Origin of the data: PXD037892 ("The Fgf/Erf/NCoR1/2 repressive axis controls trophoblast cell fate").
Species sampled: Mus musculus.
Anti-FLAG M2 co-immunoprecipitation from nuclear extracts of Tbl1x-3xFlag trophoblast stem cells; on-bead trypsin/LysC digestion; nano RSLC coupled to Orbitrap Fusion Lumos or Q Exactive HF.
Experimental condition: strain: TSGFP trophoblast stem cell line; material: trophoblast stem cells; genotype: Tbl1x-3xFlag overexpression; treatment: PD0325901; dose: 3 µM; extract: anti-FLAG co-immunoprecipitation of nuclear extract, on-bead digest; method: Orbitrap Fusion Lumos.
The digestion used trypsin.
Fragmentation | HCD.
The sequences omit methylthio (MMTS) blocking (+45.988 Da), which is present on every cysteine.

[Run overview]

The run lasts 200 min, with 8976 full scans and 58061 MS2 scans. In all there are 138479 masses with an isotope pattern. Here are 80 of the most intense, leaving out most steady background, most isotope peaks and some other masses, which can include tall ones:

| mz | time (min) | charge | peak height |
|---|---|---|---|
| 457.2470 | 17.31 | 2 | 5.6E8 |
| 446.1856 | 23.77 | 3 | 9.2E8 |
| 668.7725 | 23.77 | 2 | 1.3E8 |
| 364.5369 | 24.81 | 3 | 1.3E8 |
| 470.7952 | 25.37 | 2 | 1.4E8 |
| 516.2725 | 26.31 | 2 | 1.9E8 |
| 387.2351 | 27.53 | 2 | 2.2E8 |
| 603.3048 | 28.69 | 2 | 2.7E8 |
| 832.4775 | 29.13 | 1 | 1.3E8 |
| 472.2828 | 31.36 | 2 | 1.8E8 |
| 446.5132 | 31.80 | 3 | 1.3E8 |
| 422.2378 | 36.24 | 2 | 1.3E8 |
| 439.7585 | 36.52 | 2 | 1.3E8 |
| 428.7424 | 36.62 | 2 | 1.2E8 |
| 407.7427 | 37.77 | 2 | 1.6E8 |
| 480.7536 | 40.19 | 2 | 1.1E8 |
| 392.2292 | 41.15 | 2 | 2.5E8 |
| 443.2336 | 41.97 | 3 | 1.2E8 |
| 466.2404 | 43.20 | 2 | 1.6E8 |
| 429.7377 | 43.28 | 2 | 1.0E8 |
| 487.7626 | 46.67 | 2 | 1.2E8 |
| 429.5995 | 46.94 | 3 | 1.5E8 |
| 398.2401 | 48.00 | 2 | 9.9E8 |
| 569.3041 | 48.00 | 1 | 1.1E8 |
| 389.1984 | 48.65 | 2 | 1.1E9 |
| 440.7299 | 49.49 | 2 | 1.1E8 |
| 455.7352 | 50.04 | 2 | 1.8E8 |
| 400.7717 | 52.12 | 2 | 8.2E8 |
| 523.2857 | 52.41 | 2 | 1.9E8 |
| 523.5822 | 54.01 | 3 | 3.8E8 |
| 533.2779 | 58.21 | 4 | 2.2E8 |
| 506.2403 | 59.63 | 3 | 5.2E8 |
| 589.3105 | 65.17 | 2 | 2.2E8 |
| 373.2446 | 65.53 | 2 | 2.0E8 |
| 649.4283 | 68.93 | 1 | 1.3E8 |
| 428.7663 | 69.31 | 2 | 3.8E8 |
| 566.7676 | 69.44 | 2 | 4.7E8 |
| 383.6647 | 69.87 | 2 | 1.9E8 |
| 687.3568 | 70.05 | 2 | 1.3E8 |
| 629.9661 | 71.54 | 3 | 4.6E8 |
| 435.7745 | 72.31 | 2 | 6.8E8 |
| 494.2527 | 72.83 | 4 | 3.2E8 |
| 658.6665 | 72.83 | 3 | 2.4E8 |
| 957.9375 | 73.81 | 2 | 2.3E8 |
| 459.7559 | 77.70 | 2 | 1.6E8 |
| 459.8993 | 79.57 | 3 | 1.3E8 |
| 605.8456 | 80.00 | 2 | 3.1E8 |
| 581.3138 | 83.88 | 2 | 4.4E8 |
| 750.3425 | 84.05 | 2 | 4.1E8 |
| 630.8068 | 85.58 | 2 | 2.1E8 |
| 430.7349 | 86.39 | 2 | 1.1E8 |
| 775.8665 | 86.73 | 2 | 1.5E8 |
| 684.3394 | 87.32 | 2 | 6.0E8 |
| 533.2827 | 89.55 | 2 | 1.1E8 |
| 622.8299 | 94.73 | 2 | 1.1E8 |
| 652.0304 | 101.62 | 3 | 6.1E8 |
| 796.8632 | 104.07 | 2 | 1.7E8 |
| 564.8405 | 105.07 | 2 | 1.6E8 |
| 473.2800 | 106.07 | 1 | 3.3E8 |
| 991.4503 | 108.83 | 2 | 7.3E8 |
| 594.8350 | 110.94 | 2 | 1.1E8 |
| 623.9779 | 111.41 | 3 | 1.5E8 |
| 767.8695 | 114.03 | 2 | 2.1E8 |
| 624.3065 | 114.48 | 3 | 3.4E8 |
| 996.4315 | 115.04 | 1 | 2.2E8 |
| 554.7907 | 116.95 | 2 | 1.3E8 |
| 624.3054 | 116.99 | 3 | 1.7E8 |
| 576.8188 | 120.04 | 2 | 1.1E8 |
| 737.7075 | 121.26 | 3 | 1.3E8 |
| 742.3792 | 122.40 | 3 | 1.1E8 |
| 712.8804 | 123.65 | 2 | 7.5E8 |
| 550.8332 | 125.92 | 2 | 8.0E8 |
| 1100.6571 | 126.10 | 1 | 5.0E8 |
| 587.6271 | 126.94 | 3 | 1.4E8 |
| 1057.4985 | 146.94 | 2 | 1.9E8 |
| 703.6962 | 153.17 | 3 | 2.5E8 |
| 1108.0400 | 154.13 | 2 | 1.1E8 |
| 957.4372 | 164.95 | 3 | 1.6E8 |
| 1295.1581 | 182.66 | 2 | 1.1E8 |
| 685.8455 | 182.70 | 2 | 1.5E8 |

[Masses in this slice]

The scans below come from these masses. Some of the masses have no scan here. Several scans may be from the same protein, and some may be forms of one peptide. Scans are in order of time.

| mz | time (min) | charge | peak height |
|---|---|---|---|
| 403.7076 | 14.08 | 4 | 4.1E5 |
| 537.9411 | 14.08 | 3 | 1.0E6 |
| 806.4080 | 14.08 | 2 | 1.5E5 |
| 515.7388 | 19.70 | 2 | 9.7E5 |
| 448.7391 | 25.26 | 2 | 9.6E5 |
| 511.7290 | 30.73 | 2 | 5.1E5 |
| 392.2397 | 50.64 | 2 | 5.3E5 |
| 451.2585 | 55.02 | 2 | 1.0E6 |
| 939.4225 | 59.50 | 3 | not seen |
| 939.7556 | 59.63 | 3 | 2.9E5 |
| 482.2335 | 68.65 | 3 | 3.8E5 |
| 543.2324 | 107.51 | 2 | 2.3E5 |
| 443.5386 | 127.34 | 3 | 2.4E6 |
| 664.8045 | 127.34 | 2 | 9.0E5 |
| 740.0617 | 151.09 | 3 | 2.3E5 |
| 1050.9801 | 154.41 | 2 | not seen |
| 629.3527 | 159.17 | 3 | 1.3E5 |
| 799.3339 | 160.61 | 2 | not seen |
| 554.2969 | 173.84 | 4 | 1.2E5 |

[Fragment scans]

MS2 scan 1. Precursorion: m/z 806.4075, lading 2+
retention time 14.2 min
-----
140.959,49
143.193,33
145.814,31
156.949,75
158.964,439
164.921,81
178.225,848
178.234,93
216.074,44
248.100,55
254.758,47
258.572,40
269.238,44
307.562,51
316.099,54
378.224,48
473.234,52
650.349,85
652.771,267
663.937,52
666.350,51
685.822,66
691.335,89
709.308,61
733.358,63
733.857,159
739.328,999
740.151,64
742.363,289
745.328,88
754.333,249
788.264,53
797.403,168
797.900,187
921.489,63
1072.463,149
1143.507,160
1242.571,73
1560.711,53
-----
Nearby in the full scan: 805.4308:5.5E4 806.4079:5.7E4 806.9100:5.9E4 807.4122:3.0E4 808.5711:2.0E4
Match: KIQVAHEDSGREDK, 99%
Peak labels: 742.363 [y13^2]; 797.900 [precursor-17^2]; 797.403 [precursor-18^2]; 1143.507 [y10]; 733.857 [y13-17^2]; 1072.463 [y9]; 691.335 [y6]; 1242.571 [y11]; 685.822 [y12^2]; 921.489 [b8]; 733.358 [b13^2]

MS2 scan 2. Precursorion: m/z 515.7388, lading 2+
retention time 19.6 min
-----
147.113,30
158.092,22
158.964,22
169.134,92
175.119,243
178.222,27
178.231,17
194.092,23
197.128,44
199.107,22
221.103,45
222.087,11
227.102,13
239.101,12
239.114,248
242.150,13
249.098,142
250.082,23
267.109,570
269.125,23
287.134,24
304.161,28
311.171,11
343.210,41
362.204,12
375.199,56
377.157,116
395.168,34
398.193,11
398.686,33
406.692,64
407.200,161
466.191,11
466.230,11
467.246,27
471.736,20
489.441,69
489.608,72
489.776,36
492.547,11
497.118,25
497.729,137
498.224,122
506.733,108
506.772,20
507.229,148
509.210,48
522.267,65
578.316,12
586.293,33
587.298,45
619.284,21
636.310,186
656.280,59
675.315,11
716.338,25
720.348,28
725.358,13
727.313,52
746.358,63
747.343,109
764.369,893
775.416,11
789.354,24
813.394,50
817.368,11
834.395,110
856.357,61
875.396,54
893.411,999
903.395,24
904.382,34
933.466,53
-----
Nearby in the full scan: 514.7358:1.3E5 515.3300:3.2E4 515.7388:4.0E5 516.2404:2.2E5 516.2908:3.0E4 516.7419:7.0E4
Match: HEQNFAER, 99%
Peak labels: 893.411 [y7]; 764.369 [y6]; 267.109 [b2]; 239.114 [a2]; 175.119 [y1]; 636.310 [y5]; 507.229 [precursor-17^2]; 249.098 [b2-18]; 377.157 [b3-18]; 747.343 [y6-17]; 506.733 [precursor-18^2]; 522.267 [y4]; 746.358 [y6-18]; 856.357 [b7]; 656.280 [b5]; 375.199 [y3]; 875.396 [y7-18]; 727.313 [b6]; 509.210 [b4]; 395.168 [b3]; 304.161 [y2]; 287.134 [y2-17]; 158.092 [y1-17]; 619.284 [y5-17]

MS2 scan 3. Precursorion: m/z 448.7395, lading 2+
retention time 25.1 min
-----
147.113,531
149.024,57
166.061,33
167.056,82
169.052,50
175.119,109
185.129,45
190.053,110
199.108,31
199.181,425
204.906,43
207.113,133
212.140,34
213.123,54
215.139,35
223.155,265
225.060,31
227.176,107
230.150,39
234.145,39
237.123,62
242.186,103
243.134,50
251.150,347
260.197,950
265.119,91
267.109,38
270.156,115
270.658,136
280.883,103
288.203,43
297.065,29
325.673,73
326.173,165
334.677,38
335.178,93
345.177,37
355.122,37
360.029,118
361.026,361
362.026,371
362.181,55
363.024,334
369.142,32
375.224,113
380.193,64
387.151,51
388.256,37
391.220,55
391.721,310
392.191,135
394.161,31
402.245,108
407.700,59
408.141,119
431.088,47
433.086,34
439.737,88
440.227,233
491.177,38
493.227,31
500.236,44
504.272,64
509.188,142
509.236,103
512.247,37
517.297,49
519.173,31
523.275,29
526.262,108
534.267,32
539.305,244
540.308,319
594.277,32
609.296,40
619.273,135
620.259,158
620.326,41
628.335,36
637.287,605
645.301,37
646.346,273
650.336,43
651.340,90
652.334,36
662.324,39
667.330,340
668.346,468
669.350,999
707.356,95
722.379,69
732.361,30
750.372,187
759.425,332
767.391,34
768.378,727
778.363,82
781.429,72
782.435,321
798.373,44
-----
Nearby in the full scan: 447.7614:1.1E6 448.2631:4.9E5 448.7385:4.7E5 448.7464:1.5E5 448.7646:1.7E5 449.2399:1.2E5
Match: KTYEDLK, 99%
Peak labels: 260.197 [y2]; 768.378 [y6]; 637.287 [b5]; 147.113 [y1]; 667.330 [y5]; 440.227 [precursor-17^2]; 750.372 [b6]; 620.259 [b5-17]; 509.188 [internal-TYED]; 619.273 [b5-18]; 408.141 [internal-YED]; 375.224 [y3]; 242.186 [y2-18]; 439.737 [precursor-18^2]; 504.272 [y4]; 213.123 [b2-17]; 230.150 [b2]; 212.140 [b2-18]; 394.161 [internal-TYE]; 732.361 [b6-18]
Looks chimeric with: IIEHNIR, 2+, precursor 447.76. Ions: 175.119 [y1]; 227.176 [b2]; 288.203 [y2]; 402.245 [y3]; 539.305 [y4]; 668.346 [y5]; 781.429 [y6]

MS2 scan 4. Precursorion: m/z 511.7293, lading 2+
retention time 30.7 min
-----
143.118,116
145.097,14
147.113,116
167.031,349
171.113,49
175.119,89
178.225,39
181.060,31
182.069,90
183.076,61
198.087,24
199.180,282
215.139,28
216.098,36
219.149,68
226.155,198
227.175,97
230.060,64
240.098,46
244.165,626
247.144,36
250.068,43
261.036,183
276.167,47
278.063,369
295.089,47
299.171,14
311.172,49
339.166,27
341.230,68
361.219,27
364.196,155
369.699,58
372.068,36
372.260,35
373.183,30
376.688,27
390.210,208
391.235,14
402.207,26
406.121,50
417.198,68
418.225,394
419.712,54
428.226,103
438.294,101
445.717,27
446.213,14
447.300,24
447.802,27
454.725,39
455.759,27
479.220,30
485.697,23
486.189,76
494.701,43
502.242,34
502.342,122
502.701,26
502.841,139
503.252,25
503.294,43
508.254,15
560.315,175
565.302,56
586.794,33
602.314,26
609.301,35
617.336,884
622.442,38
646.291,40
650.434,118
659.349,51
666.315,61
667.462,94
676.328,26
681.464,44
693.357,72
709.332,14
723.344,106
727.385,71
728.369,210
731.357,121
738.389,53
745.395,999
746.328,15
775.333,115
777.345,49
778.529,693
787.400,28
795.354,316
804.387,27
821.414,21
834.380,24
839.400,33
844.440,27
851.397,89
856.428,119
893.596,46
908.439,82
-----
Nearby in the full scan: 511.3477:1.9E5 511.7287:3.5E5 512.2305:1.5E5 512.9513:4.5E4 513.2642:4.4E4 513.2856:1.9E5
Match: CQQGGINTR, 99%
Peak labels: 745.395 [y7]; 617.336 [y6]; 278.063 [b2]; 728.369 [y7-17]; 390.210 [y3]; 261.036 [b2-17]; 560.315 [y5]; 364.196 [y7-18^2]; 856.428 [y8-17]; 428.226 [y8-18^2]; 175.119 [y1]; 727.385 [y7-18]; 406.121 [b3]; 276.167 [y2]; 503.294 [y4]; 250.068 [a2]; 373.183 [y3-17]

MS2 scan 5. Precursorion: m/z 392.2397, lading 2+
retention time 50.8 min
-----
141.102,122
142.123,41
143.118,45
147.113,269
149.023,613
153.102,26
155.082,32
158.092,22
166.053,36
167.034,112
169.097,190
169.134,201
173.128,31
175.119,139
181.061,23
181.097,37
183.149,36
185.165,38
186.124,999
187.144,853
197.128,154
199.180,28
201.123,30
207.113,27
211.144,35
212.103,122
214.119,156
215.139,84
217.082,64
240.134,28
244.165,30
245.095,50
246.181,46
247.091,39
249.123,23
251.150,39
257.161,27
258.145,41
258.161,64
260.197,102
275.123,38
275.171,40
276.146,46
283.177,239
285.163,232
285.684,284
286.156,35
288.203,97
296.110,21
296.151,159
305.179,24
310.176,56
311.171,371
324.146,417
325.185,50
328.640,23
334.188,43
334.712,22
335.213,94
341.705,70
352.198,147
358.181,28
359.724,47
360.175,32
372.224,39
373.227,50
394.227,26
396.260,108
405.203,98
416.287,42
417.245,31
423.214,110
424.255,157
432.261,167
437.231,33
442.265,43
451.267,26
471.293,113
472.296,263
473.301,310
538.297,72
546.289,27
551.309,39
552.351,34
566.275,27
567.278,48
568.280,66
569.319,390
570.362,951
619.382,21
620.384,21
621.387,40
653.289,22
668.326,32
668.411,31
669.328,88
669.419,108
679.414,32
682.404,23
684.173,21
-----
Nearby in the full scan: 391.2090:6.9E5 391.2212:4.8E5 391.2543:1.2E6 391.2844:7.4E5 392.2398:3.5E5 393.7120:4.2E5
Match: NVPGGVLK, 99%
Peak labels: 186.124 [a2]; 570.362 [y6]; 311.171 [b3]; 285.684 [y6^2]; 147.113 [y1]; 283.177 [a3]; 424.255 [internal-PGGVL]; 214.119 [b2]; 212.103 [internal-PGG]; 260.197 [y2]; 416.287 [y4]

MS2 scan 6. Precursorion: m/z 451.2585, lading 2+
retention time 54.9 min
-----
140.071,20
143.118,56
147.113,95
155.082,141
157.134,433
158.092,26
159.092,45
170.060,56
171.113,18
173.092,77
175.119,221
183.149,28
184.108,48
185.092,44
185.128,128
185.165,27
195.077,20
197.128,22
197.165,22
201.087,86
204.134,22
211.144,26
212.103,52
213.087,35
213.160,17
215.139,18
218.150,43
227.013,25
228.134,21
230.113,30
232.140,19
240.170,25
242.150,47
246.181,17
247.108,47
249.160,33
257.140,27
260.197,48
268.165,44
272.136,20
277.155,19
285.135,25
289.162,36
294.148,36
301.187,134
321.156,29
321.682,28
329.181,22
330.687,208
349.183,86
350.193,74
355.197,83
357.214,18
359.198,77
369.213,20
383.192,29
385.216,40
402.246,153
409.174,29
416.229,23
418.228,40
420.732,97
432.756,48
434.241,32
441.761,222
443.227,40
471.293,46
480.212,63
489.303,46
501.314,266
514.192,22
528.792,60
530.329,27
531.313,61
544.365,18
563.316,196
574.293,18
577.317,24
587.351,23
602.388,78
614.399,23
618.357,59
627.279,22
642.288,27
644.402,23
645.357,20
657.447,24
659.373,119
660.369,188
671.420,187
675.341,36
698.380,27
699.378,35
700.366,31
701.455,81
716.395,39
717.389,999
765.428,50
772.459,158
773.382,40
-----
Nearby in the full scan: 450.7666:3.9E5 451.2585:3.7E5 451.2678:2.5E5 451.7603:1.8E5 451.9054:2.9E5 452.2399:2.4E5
Match: AIGPLTSSR, 95%
Peak labels: 717.389 [y7]; 157.134 [a2]; 175.119 [y1]; 330.687 [y6^2]; 563.316 [y5]; 660.369 [y6]; 185.128 [b2]; 349.183 [y3]; 359.198 [y7^2]; 350.193 [y7-18^2]; 242.150 [b3]; 268.165 [internal-IGP]; 699.378 [y7-18]; 700.366 [y7-17]; 321.682 [y6-18^2]; 158.092 [y1-17]; 369.213 [internal-GPLT]

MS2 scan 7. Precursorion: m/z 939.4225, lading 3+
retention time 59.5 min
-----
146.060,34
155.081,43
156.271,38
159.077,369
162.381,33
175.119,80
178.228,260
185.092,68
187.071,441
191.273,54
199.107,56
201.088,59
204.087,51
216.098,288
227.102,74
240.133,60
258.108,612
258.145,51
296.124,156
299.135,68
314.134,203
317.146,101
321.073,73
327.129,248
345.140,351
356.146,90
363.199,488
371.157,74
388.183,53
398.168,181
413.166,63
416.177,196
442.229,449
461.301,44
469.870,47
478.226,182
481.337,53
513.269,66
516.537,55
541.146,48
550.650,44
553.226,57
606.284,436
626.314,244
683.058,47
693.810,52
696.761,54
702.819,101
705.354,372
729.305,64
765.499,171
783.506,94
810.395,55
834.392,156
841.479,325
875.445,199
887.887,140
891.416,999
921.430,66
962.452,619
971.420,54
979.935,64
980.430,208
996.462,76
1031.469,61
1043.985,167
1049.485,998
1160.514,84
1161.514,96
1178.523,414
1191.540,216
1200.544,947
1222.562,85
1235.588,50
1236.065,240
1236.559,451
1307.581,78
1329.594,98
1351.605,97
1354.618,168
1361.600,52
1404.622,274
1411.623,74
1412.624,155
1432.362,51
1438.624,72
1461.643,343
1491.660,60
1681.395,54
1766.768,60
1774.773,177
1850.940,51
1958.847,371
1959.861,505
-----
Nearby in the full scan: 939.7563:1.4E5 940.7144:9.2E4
Match: SAGEAPSEKPSPSEGPEESAGEVQDTSR selected as M+1, 99%
Peak labels: 891.416 [y8]; 1049.485 [y10]; 1200.544 [y23^2]; 962.452 [y9]; 258.108 [internal-AGE]; 1959.861 [y19 isotope]; 363.199 [y3]; 1236.559 [y24^2 isotope]; 442.229 [internal-PSEK]; 187.071 [internal-GE]; 606.284 [y5]; 1178.523 [y11]; 705.354 [y6]; 1958.847 [y19]; 159.077 [b2]; 345.140 [b4]; 1461.643 [y14]; 216.098 [b3]; 1404.622 [y13]; 327.129 [b4-18]; 626.314 [internal-PSEKPS]; 1236.065 [y24^2]; 1191.540 [y23-18^2]; 980.430 [y19^2 isotope]; 314.134 [internal-PSE]; 416.177 [b5]; 478.226 [y4]; 398.168 [b5-18]; 1774.773 [y17]; 1354.618 [b14]; 1043.985 [y20^2]; 296.124 [internal-PSE-18]; 834.392 [y7]; 1412.624 [b15 isotope]; 887.887 [y17^2]; 317.146 [a4]; 702.819 [y13^2]; 1161.514 [y11-18 isotope]; 356.146 [internal-PEE]; 1160.514 [y11-18]; 175.119 [y1]; 1307.581 [y12]; 371.157 [internal-PSEG]; 1411.623 [b15]; 227.102 [internal-PE]; 185.092 [internal-PS]; 979.935 [y19^2]; 729.305 [b8]; 413.166 [internal-EGPE]; 1031.469 [y10-18]; 1766.768 [b18]; 1491.660 [b16-17]; 240.133 [internal-EK-18]; 201.088 [internal-EA]; 199.107 [internal-PE-28]; 971.420 [y19-17^2]; 388.183 [a5]; 693.810 [y13-18^2]; 258.145 [internal-EK]; 155.081 [internal-GP]

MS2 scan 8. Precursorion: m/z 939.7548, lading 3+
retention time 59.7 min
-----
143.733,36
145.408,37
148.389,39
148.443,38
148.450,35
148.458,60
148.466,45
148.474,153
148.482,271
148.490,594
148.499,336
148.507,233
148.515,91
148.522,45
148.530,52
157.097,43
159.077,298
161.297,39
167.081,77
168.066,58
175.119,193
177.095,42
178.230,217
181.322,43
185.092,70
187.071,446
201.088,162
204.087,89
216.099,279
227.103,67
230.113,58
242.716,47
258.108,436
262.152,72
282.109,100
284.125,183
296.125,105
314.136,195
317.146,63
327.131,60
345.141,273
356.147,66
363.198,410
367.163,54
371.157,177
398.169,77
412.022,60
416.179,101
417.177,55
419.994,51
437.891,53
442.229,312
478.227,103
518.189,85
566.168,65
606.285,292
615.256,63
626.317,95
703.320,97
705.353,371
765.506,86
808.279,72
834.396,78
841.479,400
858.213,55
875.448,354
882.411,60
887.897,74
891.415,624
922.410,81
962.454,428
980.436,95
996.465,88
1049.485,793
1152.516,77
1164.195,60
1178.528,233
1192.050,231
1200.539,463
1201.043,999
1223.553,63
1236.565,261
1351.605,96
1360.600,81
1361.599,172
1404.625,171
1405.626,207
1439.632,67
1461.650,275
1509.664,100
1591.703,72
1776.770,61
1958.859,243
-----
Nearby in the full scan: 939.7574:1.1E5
Match: SAGEAPSEKPSPSEGPEESAGEVQDTSR selected as M+2, 99%
Peak labels: 1201.043 [y23^2 isotope]; 1049.485 [y10]; 891.415 [y8]; 1200.539 [y23^2]; 258.108 [internal-AGE]; 962.454 [y9]; 363.198 [y3]; 705.353 [y6]; 442.229 [internal-PSEK]; 159.077 [b2]; 606.285 [y5]; 216.099 [b3]; 1461.650 [y14]; 345.141 [b4]; 1958.859 [y19]; 1178.528 [y11]; 1405.626 [y13 isotope]; 314.136 [internal-PSE]; 175.119 [y1]; 284.125 [internal-EGP]; 371.157 [internal-PSEG]; 1404.625 [y13]; 296.125 [internal-PSE-18]; 478.227 [y4]; 416.179 [b5]; 626.317 [internal-PSEKPS]; 922.410 [y18-18^2]; 834.396 [y7]; 398.169 [b5-18]; 887.897 [y17^2]; 262.152 [y2]; 356.147 [internal-PEE]; 317.146 [a4]; 327.131 [b4-18]

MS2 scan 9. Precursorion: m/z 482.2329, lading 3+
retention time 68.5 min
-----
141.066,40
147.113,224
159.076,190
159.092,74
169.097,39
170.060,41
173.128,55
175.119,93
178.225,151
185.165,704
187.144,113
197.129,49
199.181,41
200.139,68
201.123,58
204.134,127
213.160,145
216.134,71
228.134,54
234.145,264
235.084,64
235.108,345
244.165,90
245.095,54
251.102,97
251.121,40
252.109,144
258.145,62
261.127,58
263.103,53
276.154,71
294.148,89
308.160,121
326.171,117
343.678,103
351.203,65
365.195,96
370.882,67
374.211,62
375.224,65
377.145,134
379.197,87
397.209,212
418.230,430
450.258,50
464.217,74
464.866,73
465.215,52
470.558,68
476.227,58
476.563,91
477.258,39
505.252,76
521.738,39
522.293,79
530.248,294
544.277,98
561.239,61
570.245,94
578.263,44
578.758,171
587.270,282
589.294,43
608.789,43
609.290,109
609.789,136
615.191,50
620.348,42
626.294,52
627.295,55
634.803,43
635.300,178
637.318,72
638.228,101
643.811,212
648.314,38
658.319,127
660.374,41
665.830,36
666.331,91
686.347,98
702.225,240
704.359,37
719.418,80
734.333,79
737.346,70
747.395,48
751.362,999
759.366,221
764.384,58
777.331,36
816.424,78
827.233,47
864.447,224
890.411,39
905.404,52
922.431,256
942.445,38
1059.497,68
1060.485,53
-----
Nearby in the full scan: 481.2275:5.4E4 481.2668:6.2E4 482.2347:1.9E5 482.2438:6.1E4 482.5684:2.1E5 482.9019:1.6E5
Match: GTINHYTNFYSK, 99%
Peak labels: 530.248 [y8^2]; 587.270 [y9^2]; 234.145 [y2]; 922.431 [y7]; 147.113 [y1]; 759.366 [y6]; 397.209 [y3]; 643.811 [y10^2]; 159.076 [b2]; 635.300 [y10-17^2]; 578.758 [y9-17^2]; 658.319 [y5]; 544.277 [y4]; 365.195 [internal-INH]; 476.563 [precursor-17^3]; 244.165 [a3]; 379.197 [y3-18]; 505.252 [b5-18]; 216.134 [y2-18]; 1059.497 [y8]; 476.227 [precursor-18^3]; 905.404 [y7-17]; 578.263 [y9-18^2]; 634.803 [y10-18^2]; 141.066 [b2-18]; 521.738 [y8-17^2]
Looks chimeric with: VINDFVEK, 2+, precursor 482.26. Ions: 213.160 [b2]; 276.154 [y2]; 375.224 [y3]; 522.293 [y4]; 589.294 [b5]; 637.318 [y5]; 751.362 [y6]; 864.447 [y7]

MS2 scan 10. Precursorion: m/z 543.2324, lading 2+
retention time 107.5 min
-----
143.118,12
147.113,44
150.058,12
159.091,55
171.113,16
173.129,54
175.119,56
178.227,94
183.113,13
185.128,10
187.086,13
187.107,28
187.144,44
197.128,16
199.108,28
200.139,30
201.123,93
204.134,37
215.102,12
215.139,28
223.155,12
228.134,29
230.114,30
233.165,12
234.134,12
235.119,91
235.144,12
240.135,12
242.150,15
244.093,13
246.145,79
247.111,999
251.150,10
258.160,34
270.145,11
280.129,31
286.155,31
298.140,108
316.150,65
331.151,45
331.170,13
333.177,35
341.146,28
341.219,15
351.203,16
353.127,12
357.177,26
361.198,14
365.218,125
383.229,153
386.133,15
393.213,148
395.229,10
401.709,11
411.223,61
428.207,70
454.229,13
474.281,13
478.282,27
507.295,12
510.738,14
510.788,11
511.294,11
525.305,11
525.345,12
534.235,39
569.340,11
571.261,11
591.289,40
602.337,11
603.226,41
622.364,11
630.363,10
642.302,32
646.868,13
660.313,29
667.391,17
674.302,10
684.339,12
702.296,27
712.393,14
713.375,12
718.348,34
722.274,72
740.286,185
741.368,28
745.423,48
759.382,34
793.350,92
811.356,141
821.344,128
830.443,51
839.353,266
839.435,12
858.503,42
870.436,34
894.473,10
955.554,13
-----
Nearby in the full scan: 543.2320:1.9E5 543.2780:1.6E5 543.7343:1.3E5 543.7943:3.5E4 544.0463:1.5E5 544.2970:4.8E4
Match: HPNEICVPM, 95%
Peak labels: 247.111 [y2]; 839.353 [b7]; 740.286 [b6]; 811.356 [a7]; 821.344 [b7-18]; 235.119 [b2]; 722.274 [b6-18]; 331.151 [b3-18]; 603.226 [internal-PNEIC]; 591.289 [b5]; 341.146 [internal-PNE]; 702.296 [internal-PNEICV]; 357.177 [internal-NEI]; 454.229 [internal-PNEI]; 150.058 [y1]

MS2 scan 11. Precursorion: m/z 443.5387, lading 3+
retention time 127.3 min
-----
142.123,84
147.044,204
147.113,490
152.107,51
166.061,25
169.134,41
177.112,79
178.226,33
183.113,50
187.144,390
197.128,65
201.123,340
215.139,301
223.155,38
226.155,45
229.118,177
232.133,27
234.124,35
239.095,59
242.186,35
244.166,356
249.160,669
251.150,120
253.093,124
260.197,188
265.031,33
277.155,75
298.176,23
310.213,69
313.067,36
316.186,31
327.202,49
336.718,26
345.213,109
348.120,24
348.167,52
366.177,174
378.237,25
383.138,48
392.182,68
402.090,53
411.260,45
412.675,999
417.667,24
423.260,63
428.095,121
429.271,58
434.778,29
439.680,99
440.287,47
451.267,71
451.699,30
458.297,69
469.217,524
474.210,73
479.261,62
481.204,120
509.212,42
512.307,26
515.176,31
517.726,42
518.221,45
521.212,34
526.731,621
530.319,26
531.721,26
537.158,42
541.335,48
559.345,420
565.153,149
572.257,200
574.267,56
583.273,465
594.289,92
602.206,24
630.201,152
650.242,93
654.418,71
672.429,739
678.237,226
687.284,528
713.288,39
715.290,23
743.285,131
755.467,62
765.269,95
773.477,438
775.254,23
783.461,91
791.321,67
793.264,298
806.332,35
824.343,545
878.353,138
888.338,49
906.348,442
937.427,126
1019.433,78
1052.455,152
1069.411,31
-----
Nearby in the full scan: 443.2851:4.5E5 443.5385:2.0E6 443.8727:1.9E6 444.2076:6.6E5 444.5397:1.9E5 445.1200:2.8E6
Match: YLDLHDCYLK, 99%
Peak labels: 412.675 [y6^2]; 249.160 [a2]; 526.731 [y8^2]; 824.343 [y6]; 687.284 [y5]; 469.217 [y7^2]; 147.113 [y1]; 583.273 [y9^2]; 906.348 [b7]; 201.123 [internal-LD-28]; 572.257 [y4]; 260.197 [y2]; 229.118 [internal-LD]; 366.177 [internal-DLH]; 1052.455 [y8]; 565.153 [internal-HDCY]; 878.353 [a7]; 937.427 [y7]; 253.093 [internal-HD]; 428.095 [internal-DCY]; 481.204 [internal-DLHD]; 251.150 [internal-LH]; 277.155 [b2]; 392.182 [b3]; 423.260 [y3]; 479.261 [internal-LDLH]; 574.267 [y9-18^2]; 402.090 [internal-HDC]; 888.338 [b7-18]; 518.221 [y8-17^2]; 517.726 [y8-18^2]; 223.155 [internal-LH-28]; 313.067 [internal-CY]; 242.186 [y2-18]; 806.332 [y6-18]; 265.031 [internal-DC]; 515.176 [internal-LHDC]; 1069.411 [b8]

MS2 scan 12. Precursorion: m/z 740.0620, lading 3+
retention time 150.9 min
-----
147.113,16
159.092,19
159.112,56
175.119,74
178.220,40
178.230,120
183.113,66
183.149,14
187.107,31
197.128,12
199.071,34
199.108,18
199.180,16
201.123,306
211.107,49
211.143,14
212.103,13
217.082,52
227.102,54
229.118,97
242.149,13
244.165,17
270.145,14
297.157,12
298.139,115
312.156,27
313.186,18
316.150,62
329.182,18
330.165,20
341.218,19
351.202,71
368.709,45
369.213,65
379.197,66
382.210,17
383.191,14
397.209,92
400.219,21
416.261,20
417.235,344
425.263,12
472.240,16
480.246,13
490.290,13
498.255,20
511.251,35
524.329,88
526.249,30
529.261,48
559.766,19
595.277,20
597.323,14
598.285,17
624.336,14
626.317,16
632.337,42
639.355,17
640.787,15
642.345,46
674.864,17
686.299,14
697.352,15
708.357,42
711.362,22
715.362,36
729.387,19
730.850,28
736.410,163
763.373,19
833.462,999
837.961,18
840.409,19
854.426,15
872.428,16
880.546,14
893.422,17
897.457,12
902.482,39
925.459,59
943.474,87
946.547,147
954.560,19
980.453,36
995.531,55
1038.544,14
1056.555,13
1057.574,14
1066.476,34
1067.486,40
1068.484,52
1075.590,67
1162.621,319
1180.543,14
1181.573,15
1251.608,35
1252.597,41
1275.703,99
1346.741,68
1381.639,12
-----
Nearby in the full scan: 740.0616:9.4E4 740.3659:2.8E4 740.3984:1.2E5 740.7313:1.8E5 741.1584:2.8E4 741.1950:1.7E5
Match: EVSVESLQAISELPPDVLHR, 99%
Peak labels: 833.462 [y7]; 417.235 [y7^2]; 1162.621 [y10]; 201.123 [a2]; 736.410 [y6]; 946.547 [y8]; 298.139 [b3-18]; 1275.703 [y11]; 229.118 [b2]; 397.209 [b4-18]; 524.329 [y4]; 943.474 [b9]; 175.119 [y1]; 1346.741 [y12]; 1075.590 [y9]; 316.150 [b3]; 925.459 [b9-18]; 159.112 [internal-VS-28]; 995.531 [y18^2]; 217.082 [internal-ES]; 211.107 [b2-18]; 368.709 [y6^2]; 902.482 [y16^2]; 199.071 [internal-ES-18]; 187.107 [internal-VS]; 526.249 [b5-18]; 312.156 [internal-PDV]; 400.219 [internal-SLQA]; 330.165 [internal-ESL]; 729.387 [y13-17^2]; 837.961 [y15^2]; 313.186 [internal-LQA]; 329.182 [internal-SLQ]; 639.355 [y5]; 872.428 [b8]; 854.426 [b8-18]; 183.149 [internal-LP-28]; 211.143 [internal-LP]; 1057.574 [y9-18]; 1038.544 [b10-18]; 242.149 [internal-LQ]; 1056.555 [b10]; 425.263 [y3]

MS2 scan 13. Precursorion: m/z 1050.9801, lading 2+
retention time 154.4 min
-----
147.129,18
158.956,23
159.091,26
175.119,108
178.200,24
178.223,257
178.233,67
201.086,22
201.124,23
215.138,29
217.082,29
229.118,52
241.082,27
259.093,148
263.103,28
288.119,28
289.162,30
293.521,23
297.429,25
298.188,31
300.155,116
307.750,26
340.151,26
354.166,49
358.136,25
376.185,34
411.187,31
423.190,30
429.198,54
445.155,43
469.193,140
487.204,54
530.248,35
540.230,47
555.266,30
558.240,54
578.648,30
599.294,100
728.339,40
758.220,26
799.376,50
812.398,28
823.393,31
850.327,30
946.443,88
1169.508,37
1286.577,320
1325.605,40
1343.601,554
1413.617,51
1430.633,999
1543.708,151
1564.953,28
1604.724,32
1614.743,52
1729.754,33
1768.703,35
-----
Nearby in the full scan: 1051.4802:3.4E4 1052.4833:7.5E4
Match: EELN(deam)AISGPNEFAEFYNR, 99%
Peak labels: 1430.633 [y12]; 1343.601 [y11]; 1286.577 [y10]; 1543.708 [y13]; 259.093 [b2]; 469.193 [b4-18]; 300.155 [internal-LN(deam)A]; 175.119 [y1]; 599.294 [y4]; 946.443 [y7]; 429.198 [internal-ELN(deam)A]; 487.204 [b4]; 558.240 [b5]; 1614.743 [y14]; 229.118 [internal-LN(deam)]; 1413.617 [y12-17]; 799.376 [y6]; 354.166 [b3-18]; 540.230 [b5-18]; 728.339 [y5]; 530.248 [a5]; 289.162 [y2]; 241.082 [b2-18]; 201.124 [internal-IS]; 201.086 [internal-AE]

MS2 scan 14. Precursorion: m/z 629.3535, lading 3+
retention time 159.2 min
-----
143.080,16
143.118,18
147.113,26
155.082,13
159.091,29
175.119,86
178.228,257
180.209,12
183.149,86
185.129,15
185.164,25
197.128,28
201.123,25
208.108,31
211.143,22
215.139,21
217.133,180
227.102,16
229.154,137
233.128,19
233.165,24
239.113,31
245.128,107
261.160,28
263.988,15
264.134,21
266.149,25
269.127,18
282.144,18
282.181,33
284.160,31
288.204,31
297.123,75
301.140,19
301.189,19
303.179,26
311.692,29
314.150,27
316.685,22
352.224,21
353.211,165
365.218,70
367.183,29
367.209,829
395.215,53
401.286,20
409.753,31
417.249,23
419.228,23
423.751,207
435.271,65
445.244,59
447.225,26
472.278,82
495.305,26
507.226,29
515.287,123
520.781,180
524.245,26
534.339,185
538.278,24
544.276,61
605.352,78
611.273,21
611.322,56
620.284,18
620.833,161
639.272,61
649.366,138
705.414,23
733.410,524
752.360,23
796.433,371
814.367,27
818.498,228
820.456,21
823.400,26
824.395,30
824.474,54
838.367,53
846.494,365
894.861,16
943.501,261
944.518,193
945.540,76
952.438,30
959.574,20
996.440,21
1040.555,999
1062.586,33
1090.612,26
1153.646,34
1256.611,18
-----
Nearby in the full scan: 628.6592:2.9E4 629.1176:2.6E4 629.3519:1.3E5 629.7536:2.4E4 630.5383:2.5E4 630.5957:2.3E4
Match: THRPIQIPFFDVFLR, 99%
Peak labels: 1040.555 [y8]; 367.209 [b6^2]; 733.410 [b6]; 796.433 [y6]; 846.494 [b7]; 943.501 [y7]; 818.498 [a7]; 423.751 [b7^2]; 534.339 [y4]; 217.133 [internal-PF-28]; 520.781 [y8^2]; 649.366 [y5]; 245.128 [internal-PF]; 175.119 [y1]; 183.149 [internal-PI-28]; 472.278 [b8^2]; 605.352 [b5]; 435.271 [y3]; 824.474 [y13^2]; 395.215 [b3]; 1153.646 [y9]; 288.204 [y2]; 239.113 [b2]; 507.226 [internal-PFFD]; 261.160 [internal-FL]; 495.305 [internal-RPIQ]; 1090.612 [b9]; 303.179 [b5^2]; 233.165 [internal-FL-28]; 705.414 [a6]; 211.143 [internal-PI]

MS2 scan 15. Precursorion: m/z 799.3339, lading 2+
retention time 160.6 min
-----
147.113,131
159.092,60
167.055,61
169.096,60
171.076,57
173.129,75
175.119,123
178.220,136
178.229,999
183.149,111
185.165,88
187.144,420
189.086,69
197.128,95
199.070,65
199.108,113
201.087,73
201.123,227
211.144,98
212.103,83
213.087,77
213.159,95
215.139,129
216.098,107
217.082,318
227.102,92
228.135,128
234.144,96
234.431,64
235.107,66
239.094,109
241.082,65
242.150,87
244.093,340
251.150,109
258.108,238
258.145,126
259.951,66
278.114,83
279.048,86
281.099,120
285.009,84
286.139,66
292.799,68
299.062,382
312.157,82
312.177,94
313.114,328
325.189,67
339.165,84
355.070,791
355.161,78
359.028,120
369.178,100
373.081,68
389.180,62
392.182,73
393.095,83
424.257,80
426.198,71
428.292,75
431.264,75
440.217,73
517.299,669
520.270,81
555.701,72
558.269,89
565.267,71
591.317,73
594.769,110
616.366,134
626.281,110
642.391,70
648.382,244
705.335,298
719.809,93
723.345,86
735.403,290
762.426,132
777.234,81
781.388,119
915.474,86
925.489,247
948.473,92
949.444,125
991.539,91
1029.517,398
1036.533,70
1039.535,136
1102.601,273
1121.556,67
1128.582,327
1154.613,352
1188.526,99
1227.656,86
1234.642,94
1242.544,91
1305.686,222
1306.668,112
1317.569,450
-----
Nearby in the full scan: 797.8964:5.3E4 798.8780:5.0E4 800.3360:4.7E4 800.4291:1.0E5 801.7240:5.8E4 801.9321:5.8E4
Match: LHGLNINYNCEIC, 85%
Peak labels: 1317.569 [b11]; 925.489 [b8]; 648.382 [b6]; 1039.535 [b9]; 762.426 [b7]; 281.099 [y2]; 594.769 [b10^2]; 251.150 [b2]; 1188.526 [b10]; 520.270 [b9^2]

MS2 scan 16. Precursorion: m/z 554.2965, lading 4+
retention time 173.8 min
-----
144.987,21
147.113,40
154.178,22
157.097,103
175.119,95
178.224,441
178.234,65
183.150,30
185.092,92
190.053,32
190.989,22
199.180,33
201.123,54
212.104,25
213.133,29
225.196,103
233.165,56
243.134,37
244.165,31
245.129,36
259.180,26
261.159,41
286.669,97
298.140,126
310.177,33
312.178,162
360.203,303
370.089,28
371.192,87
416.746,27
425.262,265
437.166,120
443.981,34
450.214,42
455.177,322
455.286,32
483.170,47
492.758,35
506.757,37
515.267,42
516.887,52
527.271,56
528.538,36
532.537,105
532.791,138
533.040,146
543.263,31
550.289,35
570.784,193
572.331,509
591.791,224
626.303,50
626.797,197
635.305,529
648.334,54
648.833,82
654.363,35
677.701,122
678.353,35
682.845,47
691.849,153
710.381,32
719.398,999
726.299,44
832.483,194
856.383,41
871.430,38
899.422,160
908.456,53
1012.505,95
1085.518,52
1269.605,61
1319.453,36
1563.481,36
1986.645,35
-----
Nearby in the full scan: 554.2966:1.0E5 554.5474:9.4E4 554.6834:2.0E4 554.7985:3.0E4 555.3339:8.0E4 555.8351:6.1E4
Match: SPNTDREVLQELIFFLHR, 99%
Peak labels: 719.398 [y5]; 635.305 [b11^2]; 572.331 [y4]; 360.203 [y5^2]; 425.262 [y3]; 626.797 [b11-17^2]; 832.483 [y6]; 570.784 [b10^2]; 312.178 [y2]; 899.422 [b8]; 691.849 [b12^2]; 533.040 [y17^4 2nd isotope]; 532.791 [y17^4 isotope]; 532.537 [y17^4]; 157.097 [a2]; 286.669 [y4^2]; 1012.505 [b9]; 175.119 [y1]; 185.092 [b2]; 371.192 [internal-LQE]; 1269.605 [b11]; 233.165 [internal-IF-28]; 626.303 [b11-18^2]; 682.845 [b12-18^2]; 450.214 [b8^2]; 261.159 [internal-IF]; 871.430 [a8]; 506.757 [b9^2]; 243.134 [internal-EL]; 213.133 [y3^2]; 416.746 [y6^2]; 212.104 [internal-PN]

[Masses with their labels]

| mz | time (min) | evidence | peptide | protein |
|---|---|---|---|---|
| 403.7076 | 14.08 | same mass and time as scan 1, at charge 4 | KIQVAHEDSGREDK | Cul7 |
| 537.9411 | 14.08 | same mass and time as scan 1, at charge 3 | KIQVAHEDSGREDK | Cul7 |
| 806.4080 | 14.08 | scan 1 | KIQVAHEDSGREDK | Cul7 |
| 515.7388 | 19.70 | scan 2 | HEQNFAER | Cul7 |
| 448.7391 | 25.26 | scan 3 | KTYEDLK | Sf3a3 |
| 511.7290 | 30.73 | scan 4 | CQQGGINTR | Cul7 |
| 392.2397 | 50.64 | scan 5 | NVPGGVLK | Cul7 |
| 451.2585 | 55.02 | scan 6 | AIGPLTSSR | Cul7 |
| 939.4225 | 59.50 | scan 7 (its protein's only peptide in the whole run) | SAGEAPSEKPSPSEGPEESAGEVQDTSR selected as M+1 | Pwwp2a (rests on one peptide) |
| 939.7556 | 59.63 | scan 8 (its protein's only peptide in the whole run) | SAGEAPSEKPSPSEGPEESAGEVQDTSR selected as M+2 | Pwwp2a (rests on one peptide) |
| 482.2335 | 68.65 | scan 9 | GTINHYTNFYSK | Cul7 |
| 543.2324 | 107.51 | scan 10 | HPNEICVPM | Sf3a3 |
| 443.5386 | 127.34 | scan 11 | YLDLHDCYLK | Sf3a3 |
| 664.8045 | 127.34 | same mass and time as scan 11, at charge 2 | YLDLHDCYLK | Sf3a3 |
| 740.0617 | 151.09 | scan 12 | EVSVESLQAISELPPDVLHR | Cul7 |
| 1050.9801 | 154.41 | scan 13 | EELN(deam)AISGPNEFAEFYNR | Sf3a3 |
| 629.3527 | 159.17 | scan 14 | THRPIQIPFFDVFLR | Cul7 |
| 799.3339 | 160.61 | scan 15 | LHGLNINYNCEIC | Sf3a3 |
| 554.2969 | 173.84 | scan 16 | SPNTDREVLQELIFFLHR | Cul7 |

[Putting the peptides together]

- Scans 1, 2, 4, 5, 6, 9, 12, 14 and 16: 9 peptides of Cullin-7 (Cul7, Q8VE73). These scans cover residues 696-713, 790-804, 931-939, 999-1006, 1318-1331, 1411-1422, 1472-1500 and 1510-1517 of its 1689 residues.
- Scans 3, 10, 11, 13 and 15: 5 peptides of Splicing factor 3A subunit 3 (Sf3a3, Q9D554). These scans cover residues 70-87, 98-106, 139-148, 399-411 and 490-496 of its 501 residues.